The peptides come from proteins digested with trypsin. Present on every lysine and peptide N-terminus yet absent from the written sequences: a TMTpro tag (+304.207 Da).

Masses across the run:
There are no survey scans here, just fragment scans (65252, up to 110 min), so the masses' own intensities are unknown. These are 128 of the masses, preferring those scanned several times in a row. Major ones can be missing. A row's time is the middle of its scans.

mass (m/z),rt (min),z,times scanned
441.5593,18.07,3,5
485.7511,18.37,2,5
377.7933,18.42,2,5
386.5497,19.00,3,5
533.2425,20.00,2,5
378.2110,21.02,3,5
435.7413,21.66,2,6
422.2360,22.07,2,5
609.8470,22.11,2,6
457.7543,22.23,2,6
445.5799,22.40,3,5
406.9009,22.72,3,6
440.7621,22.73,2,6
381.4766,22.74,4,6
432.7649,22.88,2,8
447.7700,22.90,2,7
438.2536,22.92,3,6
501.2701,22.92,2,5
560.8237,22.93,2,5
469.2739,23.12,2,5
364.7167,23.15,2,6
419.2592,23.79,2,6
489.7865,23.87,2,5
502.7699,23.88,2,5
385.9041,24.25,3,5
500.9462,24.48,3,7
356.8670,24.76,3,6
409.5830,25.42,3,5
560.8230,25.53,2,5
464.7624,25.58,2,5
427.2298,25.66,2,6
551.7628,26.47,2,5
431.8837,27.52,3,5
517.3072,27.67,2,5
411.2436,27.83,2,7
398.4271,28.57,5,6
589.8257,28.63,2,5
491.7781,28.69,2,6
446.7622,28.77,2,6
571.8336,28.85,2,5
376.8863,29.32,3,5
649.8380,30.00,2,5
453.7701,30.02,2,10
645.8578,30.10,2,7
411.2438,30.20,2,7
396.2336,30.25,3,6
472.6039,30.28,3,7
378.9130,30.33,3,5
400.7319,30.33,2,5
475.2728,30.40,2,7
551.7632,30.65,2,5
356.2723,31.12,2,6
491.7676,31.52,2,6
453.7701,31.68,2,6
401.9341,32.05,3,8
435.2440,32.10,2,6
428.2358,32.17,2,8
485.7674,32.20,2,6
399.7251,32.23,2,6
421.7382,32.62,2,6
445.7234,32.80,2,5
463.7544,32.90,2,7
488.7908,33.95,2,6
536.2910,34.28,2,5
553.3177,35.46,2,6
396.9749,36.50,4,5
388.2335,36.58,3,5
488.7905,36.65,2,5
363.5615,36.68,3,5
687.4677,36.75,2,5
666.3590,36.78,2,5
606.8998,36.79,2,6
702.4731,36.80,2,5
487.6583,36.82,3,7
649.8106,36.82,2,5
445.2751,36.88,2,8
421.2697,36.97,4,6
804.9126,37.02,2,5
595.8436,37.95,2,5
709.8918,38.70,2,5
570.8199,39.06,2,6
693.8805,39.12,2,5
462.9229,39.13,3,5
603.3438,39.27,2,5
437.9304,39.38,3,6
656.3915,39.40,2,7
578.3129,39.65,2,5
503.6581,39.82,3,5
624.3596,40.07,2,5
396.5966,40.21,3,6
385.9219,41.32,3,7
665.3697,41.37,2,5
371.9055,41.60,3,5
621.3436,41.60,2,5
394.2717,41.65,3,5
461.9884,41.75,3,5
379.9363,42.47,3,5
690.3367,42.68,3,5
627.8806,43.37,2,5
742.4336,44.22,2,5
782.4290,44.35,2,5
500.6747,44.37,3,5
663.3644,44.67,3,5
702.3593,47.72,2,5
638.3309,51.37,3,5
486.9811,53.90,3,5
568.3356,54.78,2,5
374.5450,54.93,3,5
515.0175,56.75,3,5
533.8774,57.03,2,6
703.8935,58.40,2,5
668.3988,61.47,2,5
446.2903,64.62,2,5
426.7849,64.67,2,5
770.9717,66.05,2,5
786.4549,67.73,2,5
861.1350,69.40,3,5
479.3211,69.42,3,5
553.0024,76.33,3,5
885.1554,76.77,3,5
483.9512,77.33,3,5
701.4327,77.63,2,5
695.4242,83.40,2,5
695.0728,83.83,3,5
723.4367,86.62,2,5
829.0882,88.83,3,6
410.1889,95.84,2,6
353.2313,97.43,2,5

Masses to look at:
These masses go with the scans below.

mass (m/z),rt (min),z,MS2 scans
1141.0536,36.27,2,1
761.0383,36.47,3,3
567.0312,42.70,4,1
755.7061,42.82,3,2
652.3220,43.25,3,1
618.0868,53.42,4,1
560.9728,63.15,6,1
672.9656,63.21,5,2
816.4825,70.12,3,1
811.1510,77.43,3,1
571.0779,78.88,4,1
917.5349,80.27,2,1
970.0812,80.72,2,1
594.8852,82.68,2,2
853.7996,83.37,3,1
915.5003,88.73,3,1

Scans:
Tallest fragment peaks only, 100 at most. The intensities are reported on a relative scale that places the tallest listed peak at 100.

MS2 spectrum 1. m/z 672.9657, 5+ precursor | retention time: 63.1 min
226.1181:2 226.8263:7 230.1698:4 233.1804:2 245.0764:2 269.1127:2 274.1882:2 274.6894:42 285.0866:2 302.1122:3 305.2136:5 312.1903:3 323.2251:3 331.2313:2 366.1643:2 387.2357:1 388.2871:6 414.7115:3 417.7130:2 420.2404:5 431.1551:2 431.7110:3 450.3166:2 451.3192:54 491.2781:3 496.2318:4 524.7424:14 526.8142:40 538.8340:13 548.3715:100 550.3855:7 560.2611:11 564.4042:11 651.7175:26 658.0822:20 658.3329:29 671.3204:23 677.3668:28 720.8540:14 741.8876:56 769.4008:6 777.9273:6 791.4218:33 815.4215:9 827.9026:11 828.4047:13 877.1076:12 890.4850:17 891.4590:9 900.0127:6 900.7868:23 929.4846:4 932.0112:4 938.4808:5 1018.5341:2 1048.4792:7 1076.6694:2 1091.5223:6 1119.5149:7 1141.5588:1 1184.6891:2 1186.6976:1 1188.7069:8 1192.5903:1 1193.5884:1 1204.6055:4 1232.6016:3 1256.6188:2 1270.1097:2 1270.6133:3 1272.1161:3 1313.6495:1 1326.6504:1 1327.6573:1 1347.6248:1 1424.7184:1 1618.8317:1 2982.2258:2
Annotated peaks:
226.1181  internal PQ
245.0764  internal DE
274.6894  y(2)++
302.1122  internal WD
305.2136  intact tag
331.2313  y(3)++
420.2404  b(1)+
431.1551  internal WDE
451.3192  y(1)+
491.2781  b(2)+
526.8142  b(4)++
548.3715  y(2)+
677.3668  b(6)++
741.8876  b(7)++
769.4008  b(14)+++
777.9273  y(11)++
791.4218  b(8)++
877.1076  b(17)+++
890.4850  y(13)++
900.7868  b(18)+++
938.4808  b(19)+++
ID: DAEKWDEVPQIDRDHEGALPK
How sure: confident

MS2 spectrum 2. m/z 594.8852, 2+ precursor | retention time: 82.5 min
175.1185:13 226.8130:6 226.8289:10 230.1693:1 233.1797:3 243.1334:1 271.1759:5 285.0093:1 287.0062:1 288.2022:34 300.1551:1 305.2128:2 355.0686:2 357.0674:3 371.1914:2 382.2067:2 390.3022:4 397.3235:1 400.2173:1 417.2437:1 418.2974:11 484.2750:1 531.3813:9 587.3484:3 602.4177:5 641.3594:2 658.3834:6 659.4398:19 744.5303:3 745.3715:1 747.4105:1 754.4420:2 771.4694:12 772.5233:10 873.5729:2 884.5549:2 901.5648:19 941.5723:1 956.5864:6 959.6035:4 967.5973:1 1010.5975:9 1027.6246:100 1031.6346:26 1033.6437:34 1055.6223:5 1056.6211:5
Annotated peaks:
175.1185  y(1)+
271.1759  y(2)-NH3+
288.2022  y(2)+
300.1551  internal GLE
305.2128  intact tag
371.1914  internal AGLE
390.3022  a(1)+
400.2173  y(3)-NH3+
417.2437  y(3)+
418.2974  b(1)+
531.3813  b(2)+
587.3484  y(5)+
602.4177  b(3)+
641.3594  y(6)-NH3+
658.3834  y(6)+
659.4398  b(4)+
744.5303  a(5)+
754.4420  y(7)-NH3+
771.4694  y(7)+
772.5233  b(5)+
873.5729  a(6)+
901.5648  b(6)+
ID: LLAGLEIR
How sure: confident

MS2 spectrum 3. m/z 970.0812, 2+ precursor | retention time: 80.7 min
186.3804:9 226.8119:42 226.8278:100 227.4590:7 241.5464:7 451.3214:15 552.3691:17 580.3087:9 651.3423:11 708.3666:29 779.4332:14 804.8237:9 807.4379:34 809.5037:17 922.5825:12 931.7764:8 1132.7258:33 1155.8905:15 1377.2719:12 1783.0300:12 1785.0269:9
Annotated peaks:
451.3214  y(1)+
552.3691  y(2)+
580.3087  b(3)+
651.3423  b(4)+
708.3666  b(5)+
807.4379  b(6)+
809.5037  y(5)+
922.5825  y(6)+
1132.7258  y(8)+
ID: GMSAGVPILGTVTK
How sure: confident

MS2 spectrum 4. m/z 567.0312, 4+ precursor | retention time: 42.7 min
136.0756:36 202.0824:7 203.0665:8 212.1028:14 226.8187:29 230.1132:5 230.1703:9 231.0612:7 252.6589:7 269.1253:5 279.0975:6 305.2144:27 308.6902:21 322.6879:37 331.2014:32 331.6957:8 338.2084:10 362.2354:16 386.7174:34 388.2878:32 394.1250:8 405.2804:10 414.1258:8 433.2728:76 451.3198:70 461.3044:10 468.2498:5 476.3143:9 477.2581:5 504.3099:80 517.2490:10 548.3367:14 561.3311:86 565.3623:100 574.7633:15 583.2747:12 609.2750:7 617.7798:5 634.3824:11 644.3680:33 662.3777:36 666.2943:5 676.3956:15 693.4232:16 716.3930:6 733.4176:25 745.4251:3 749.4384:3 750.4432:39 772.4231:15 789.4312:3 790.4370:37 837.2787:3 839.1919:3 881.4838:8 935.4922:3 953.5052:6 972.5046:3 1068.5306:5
Annotated peaks:
136.0756  Y immonium
202.0824  internal SN
203.0665  internal DS
212.1028  internal TQ-H2O
230.1132  internal TQ
231.0612  internal DD
279.0975  internal YD
305.2144  intact tag
362.2354  b(1)+
394.1250  internal YDD
405.2804  a(2)+
433.2728  b(2)+
451.3198  y(1)+
476.3143  a(3)+
504.3099  b(3)+
548.3367  y(2)-NH3+
561.3311  b(4)+
565.3623  y(2)+
634.3824  a(5)+
644.3680  b(5)-H2O+
662.3777  b(5)+
676.3956  y(3)-NH3+
693.4232  y(3)+
733.4176  y(4)-NH3+
750.4432  y(4)+
772.4231  b(6)-H2O+
790.4370  b(6)+
881.4838  y(5)+
935.4922  b(7)-H2O+
953.5052  b(7)+
1068.5306  b(8)+
ID: GAAGTQYDDSNMGQNK
How sure: confident

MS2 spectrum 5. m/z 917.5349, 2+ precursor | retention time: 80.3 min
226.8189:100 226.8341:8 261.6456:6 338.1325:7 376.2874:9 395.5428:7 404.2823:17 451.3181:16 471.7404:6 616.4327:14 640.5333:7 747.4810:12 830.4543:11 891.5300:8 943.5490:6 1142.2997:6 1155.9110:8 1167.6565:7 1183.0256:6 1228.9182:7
Annotated peaks:
376.2874  a(1)+
404.2823  b(1)+
451.3181  y(1)+
616.4327  b(3)+
747.4810  b(4)+
830.4543  y(4)+
891.5300  b(6)+
943.5490  y(5)+
1167.6565  b(8)+
ID: VVLMSGIYTDK
How sure: confident

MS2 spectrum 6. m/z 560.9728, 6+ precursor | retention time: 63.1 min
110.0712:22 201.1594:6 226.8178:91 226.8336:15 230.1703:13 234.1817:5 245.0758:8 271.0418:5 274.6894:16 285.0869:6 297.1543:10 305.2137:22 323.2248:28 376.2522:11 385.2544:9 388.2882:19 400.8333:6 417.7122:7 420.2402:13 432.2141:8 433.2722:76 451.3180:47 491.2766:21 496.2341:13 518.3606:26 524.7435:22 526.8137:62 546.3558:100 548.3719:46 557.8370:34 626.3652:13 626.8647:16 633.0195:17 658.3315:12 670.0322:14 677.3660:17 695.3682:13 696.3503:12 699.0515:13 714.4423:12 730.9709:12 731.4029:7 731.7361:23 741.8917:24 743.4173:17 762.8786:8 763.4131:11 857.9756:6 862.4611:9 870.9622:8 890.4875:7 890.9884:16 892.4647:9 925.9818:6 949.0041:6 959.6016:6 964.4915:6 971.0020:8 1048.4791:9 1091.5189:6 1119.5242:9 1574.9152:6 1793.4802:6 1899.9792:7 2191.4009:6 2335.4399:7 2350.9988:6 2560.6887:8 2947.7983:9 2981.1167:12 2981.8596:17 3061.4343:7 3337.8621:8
The same neutral mass as scan 1, in a different charge state and at about the same time. The peaks in common include scan 1's b(2)+, b(4)++, b(6)++, b(7)++, y(1)+, y(2)+, y(2)++ and y(13)++.
Annotated peaks:
110.0712  H immonium
274.6894  y(2)++
305.2137  intact tag
420.2402  b(1)+
451.3180  y(1)+
491.2766  b(2)+
526.8137  b(4)++
548.3719  y(2)+
670.0322  y(15)+++
677.3660  b(6)++
741.8917  b(7)++
890.4875  y(13)++
ID: DAEKWDEVPQIDRDHEGALPK
How sure: fairly confident

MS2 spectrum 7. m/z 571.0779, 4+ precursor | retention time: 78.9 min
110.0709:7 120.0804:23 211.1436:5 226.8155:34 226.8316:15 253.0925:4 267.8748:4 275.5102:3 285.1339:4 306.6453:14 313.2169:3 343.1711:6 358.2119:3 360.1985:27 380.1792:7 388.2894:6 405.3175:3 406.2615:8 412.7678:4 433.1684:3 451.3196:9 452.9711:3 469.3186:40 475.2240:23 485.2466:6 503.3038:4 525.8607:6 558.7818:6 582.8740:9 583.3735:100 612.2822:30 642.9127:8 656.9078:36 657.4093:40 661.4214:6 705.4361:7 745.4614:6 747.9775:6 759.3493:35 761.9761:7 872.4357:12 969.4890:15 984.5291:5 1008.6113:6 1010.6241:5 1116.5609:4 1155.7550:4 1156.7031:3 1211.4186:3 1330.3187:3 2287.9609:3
Annotated peaks:
110.0709  H immonium
120.0804  F immonium
211.1436  internal PL
253.0925  internal HD
285.1339  internal FH
306.6453  y(5)++
343.1711  y(3)-NH3+
358.2119  internal FPL
360.1985  y(3)+
380.1792  y(6)++
406.2615  b(1)+
469.3186  b(3)++
475.2240  y(4)+
485.2466  y(8)++
525.8607  b(4)++
558.7818  y(9)++
583.3735  b(5)++
612.2822  y(5)+
656.9078  b(6)++
657.4093  b(6)++ isotope
661.4214  internal KLD
705.4361  b(7)++
759.3493  y(6)+
761.9761  b(8)++
872.4357  y(7)+
969.4890  y(8)+
1116.5609  y(9)+
ID: TVKLDFPLFHDQGR
How sure: confident

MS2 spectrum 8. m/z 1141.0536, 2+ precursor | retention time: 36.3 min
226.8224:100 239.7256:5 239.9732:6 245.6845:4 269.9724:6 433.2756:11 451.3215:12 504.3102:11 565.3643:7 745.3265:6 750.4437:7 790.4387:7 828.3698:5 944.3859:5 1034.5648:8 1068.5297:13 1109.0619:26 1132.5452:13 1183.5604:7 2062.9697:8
Against scan 4, the neutral mass is about 16.00 Da heavier. Recurring here: scan 4's b(2)+, b(3)+, b(6)+, b(8)+, y(1)+, y(2)+ and y(4)+.
Annotated peaks:
433.2756  b(2)+
451.3215  y(1)+
504.3102  b(3)+
565.3643  y(2)+
750.4437  y(4)+
790.4387  b(6)+
1068.5297  b(8)+
1109.0619  prec-CH4SO++
1132.5452  prec-NH3++
1183.5604  b(9)+
ID: GAAGTQYDDSNM[Oxidation]GQNK
How sure: confident

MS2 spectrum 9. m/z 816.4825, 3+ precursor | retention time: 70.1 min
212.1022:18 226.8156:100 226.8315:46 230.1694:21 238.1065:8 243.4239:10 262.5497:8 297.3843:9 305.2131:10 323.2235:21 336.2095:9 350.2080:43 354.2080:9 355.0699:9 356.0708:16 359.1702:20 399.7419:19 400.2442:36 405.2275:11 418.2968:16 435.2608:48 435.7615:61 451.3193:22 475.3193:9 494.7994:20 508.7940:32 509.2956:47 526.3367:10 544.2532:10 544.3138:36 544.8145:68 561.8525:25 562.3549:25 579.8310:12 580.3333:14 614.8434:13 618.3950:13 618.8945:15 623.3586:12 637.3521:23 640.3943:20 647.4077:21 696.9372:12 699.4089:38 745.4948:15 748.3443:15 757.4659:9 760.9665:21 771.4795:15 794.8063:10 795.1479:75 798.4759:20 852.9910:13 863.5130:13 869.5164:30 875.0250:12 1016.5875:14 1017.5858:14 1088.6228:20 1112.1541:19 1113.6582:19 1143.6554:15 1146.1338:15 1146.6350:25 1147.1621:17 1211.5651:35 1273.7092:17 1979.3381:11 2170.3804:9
Annotated peaks:
305.2131  intact tag
350.2080  y(3)++
418.2968  b(1)+
451.3193  y(1)+
640.3943  b(6)++
696.9372  b(7)++
699.4089  y(3)+
760.9665  b(8)++
795.1479  prec-CH4SO+++
863.5130  y(5)-CH4SO+
875.0250  b(10)++
ID: LLDKSNLQLDM[Oxidation]TK
How sure: fairly confident

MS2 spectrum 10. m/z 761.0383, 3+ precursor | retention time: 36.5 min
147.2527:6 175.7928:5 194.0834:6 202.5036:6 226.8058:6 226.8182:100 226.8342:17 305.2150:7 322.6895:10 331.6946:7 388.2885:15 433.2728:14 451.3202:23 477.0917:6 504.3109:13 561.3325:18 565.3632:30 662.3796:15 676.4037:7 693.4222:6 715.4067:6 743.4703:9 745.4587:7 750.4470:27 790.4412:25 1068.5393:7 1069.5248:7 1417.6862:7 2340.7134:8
The same neutral mass as scan 8, in a different charge state and at about the same time. Shared peaks include that scan's b(2)+, b(3)+, b(6)+, b(8)+, y(1)+, y(2)+ and y(4)+.
Annotated peaks:
305.2150  intact tag
433.2728  b(2)+
451.3202  y(1)+
504.3109  b(3)+
561.3325  b(4)+
565.3632  y(2)+
662.3796  b(5)+
693.4222  y(3)+
750.4470  y(4)+
790.4412  b(6)+
1068.5393  b(8)+
ID: GAAGTQYDDSNM[Oxidation]GQNK
How sure: confident

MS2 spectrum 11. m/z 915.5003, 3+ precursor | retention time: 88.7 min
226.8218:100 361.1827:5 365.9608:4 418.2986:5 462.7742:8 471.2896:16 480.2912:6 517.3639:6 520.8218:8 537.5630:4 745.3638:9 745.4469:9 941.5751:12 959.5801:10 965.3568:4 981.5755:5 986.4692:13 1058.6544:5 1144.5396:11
Annotated peaks:
361.1827  y(3)+
418.2986  b(1)+
517.3639  b(2)+
745.4469  b(5)+
941.5751  b(7)-H2O+
959.5801  b(7)+
986.4692  y(8)+
1058.6544  b(8)+
1144.5396  y(10)+
ID: IVGGNLTVLQSTLGTPWQVDADR
How sure: fairly confident

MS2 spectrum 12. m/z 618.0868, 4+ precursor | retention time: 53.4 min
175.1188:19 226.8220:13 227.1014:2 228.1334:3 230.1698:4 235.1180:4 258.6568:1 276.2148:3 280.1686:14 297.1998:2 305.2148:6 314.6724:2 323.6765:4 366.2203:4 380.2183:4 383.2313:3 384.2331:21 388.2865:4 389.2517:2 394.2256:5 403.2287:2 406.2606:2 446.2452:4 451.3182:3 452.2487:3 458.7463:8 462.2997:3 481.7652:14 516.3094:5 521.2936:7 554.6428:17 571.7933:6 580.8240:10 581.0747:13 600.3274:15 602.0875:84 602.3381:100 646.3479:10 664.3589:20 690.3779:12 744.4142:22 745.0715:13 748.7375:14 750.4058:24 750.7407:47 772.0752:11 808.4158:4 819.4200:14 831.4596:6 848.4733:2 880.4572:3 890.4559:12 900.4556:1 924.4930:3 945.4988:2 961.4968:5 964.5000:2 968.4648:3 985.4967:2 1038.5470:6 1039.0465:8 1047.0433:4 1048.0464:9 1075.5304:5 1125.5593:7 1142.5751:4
Annotated peaks:
175.1188  y(1)+
280.1686  y(4)++
305.2148  intact tag
394.2256  y(6)++
403.2287  y(3)+
452.2487  b(1)+
458.7463  y(7)++
516.3094  b(2)-CH4SO+
554.6428  y(11)+++
571.7933  y(9)++
602.0875  prec-CH4SO++++
602.3381  prec-CH4SO++++ isotope
808.4158  b(4)+
831.4596  y(11)++
880.4572  y(12)-NH3++
1125.5593  y(9)-NH3+
1142.5751  y(9)+
ID: M[Oxidation]QIDSKPEELDRLDR
How sure: fairly confident
Likely co-fragmented peptide: TNGSLNAAEATETLR, charge 3, m/z 618.00; its peaks: y(3)+ 389.2517, b(4)+ 664.3589, y(6)+ 690.3779, y(7)+ 819.4200, y(8)+ 890.4559, y(9)+ 961.4968, y(10)+ 1075.5304

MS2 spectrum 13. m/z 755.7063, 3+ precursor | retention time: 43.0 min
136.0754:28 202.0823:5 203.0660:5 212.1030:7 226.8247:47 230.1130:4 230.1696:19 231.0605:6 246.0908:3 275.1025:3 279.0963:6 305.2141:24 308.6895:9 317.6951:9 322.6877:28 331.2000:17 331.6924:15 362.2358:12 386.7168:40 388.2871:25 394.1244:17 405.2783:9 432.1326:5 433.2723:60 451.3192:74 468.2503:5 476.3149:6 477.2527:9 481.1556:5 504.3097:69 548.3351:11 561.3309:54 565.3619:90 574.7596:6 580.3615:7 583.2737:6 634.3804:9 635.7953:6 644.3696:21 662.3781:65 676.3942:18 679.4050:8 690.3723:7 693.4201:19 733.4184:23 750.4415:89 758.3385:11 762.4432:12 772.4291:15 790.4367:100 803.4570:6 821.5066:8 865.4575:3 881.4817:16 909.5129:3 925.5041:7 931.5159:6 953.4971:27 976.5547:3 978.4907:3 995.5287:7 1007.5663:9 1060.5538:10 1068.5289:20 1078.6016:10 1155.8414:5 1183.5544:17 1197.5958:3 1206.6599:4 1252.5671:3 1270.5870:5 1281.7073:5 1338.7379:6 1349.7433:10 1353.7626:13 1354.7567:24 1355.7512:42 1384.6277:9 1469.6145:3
Same neutral mass as scan 4, in a different charge state and at about the same time. Shared peaks include scan 4's b(6)+, b(7)+, b(8)+, y(1)+, y(2)+, y(3)+, y(4)+ and y(5)+.
Annotated peaks:
136.0754  Y immonium
202.0823  internal SN
203.0660  internal DS
212.1030  internal TQ-H2O
230.1130  internal TQ
231.0605  internal DD
246.0908  internal NM
279.0963  internal YD
305.2141  intact tag
362.2358  b(1)+
394.1244  internal YDD
405.2783  a(2)+
432.1326  internal DDSN
433.2723  b(2)+
451.3192  y(1)+
476.3149  a(3)+
481.1556  internal YDDS
504.3097  b(3)+
548.3351  y(2)-NH3+
561.3309  b(4)+
565.3619  y(2)+
634.3804  a(5)+
644.3696  b(5)-H2O+
662.3781  b(5)+
676.3942  y(3)-NH3+
693.4201  y(3)+
733.4184  y(4)-NH3+
750.4415  y(4)+
762.4432  a(6)+
772.4291  b(6)-H2O+
790.4367  b(6)+
881.4817  y(5)+
925.5041  a(7)+
953.4971  b(7)+
978.4907  y(6)-NH3+
995.5287  y(6)+
1068.5289  b(8)+
1183.5544  b(9)+
1252.5671  b(10)-H2O+
1270.5870  b(10)+
1384.6277  b(11)+
ID: GAAGTQYDDSNMGQNK
How sure: confident
Likely co-fragmented peptide: QAGELQEK, charge 2, m/z 755.94; its peaks: y(2)+ 580.3615, b(4)+ 690.3723, b(5)+ 803.4570, y(4)+ 821.5066, b(6)+ 931.5159, y(6)+ 1007.5663, b(7)+ 1060.5538, y(7)+ 1078.6016

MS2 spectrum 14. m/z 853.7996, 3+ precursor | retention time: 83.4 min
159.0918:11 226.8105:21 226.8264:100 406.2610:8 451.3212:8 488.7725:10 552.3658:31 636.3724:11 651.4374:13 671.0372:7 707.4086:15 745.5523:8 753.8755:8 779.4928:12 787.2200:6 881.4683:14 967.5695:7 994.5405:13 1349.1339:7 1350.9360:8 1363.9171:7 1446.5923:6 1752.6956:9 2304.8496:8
Annotated peaks:
159.0918  W immonium
406.2610  b(1)+
451.3212  y(1)+
552.3658  y(2)+
651.4374  y(3)+
779.4928  y(4)+
881.4683  b(6)+
994.5405  b(7)+
ID: TPGGYTIWNTGAAWQVTK
How sure: fairly confident

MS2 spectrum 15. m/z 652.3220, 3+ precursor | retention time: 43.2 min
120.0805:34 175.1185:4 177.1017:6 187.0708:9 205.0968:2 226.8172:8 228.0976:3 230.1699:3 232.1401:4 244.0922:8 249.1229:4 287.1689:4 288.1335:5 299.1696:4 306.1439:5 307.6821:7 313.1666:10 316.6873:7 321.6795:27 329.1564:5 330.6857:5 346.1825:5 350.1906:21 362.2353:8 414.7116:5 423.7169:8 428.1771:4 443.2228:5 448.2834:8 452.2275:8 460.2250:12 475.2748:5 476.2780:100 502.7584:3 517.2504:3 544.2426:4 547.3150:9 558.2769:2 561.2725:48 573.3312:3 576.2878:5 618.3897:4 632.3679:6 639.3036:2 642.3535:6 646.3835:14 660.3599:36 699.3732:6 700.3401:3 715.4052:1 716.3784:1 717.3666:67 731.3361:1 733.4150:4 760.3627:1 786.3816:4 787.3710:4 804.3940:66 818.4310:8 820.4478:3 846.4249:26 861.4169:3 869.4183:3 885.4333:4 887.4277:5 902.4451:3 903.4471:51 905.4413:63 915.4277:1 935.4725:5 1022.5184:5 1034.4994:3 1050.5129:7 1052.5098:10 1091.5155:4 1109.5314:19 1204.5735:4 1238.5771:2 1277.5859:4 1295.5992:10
Annotated peaks:
120.0805  F immonium
175.1185  y(1)+
177.1017  internal GF-CO
187.0708  internal GE
205.0968  internal GF
232.1401  y(2)+
244.0922  internal GEG
249.1229  internal FT
288.1335  internal GFT-H2O
306.1439  internal GFT
329.1564  y(3)-NH3+
346.1825  y(3)+
362.2353  b(1)+
428.1771  internal PSGEG
448.2834  a(2)+
460.2250  y(4)+
476.2780  b(2)+
544.2426  y(5)-NH3+
561.2725  y(5)+
573.3312  b(3)+
632.3679  a(4)+
642.3535  b(4)-H2O+
660.3599  b(4)+
699.3732  b(5)-H2O+
700.3401  y(7)-NH3+
717.3666  y(7)+
731.3361  y(15)-H2O++
786.3816  y(8)-H2O+
787.3710  y(8)-NH3+
804.3940  y(8)+
818.4310  a(6)+
846.4249  b(6)+
885.4333  b(7)-H2O+
887.4277  y(9)-H2O+
903.4471  b(7)+
905.4413  y(9)+
1022.5184  a(8)+
1034.4994  y(10)-H2O+
1050.5129  b(8)+
1052.5098  y(10)+
1091.5155  y(11)-H2O+
1109.5314  y(11)+
ID: GNPSGEGFTSGVTNNGR
How sure: confident

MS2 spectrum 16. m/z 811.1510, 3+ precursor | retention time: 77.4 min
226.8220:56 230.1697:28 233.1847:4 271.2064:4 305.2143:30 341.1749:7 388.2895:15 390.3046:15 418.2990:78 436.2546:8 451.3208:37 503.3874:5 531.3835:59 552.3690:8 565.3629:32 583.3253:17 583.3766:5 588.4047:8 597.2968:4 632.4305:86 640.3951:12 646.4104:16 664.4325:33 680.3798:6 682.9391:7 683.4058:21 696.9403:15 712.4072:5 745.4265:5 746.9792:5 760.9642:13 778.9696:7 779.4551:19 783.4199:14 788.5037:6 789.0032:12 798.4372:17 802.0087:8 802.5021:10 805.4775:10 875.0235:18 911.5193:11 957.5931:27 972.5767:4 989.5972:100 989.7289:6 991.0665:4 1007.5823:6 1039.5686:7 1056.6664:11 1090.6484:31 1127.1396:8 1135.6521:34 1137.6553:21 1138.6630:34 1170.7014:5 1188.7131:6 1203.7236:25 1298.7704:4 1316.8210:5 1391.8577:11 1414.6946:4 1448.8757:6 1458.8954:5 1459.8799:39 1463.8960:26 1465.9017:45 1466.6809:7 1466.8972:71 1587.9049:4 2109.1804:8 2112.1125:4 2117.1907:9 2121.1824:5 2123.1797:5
Relative to scan 9, the neutral mass is about 15.99 Da lighter. Shared peaks include that scan's b(1)+, b(6)++, b(7)++, b(8)++, b(10)++ and y(1)+. Moved by the same mass: scan 9's y(3)+ to 683.4058.
Annotated peaks:
305.2143  intact tag
390.3046  a(1)+
418.2990  b(1)+
451.3208  y(1)+
503.3874  a(2)+
531.3835  b(2)+
552.3690  y(2)+
583.3766  b(5)++
640.3951  b(6)++
646.4104  b(3)+
683.4058  y(3)+
696.9403  b(7)++
760.9642  b(8)++
798.4372  y(4)+
805.4775  prec-NH3+++
875.0235  b(10)++
911.5193  y(5)+
991.0665  b(12)++
1007.5823  y(12)++
ID: LLDKSNLQLDMTK
How sure: confident
Likely co-fragmented peptide: LLTPIDVNK, charge 2, m/z 811.01; its peaks: y(2)+ 565.3629, b(3)+ 632.4305, y(3)+ 664.4325, y(4)+ 779.4551, b(6)+ 957.5931, y(6)+ 989.5972, b(7)+ 1056.6664, y(7)+ 1090.6484, b(8)+ 1170.7014, y(8)+ 1203.7236

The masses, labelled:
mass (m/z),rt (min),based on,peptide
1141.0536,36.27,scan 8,GAAGTQYDDSNM[Oxidation]GQNK
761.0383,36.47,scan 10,GAAGTQYDDSNM[Oxidation]GQNK
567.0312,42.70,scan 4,GAAGTQYDDSNMGQNK
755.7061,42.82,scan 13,GAAGTQYDDSNMGQNK
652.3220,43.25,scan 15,GNPSGEGFTSGVTNNGR
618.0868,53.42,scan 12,M[Oxidation]QIDSKPEELDRLDR
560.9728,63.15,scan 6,DAEKWDEVPQIDRDHEGALPK
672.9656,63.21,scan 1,DAEKWDEVPQIDRDHEGALPK
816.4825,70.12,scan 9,LLDKSNLQLDM[Oxidation]TK
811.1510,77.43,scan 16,LLDKSNLQLDMTK
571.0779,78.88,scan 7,TVKLDFPLFHDQGR
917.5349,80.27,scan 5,VVLMSGIYTDK
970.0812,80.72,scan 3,GMSAGVPILGTVTK
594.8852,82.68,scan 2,LLAGLEIR
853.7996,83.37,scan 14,TPGGYTIWNTGAAWQVTK
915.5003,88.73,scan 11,IVGGNLTVLQSTLGTPWQVDADR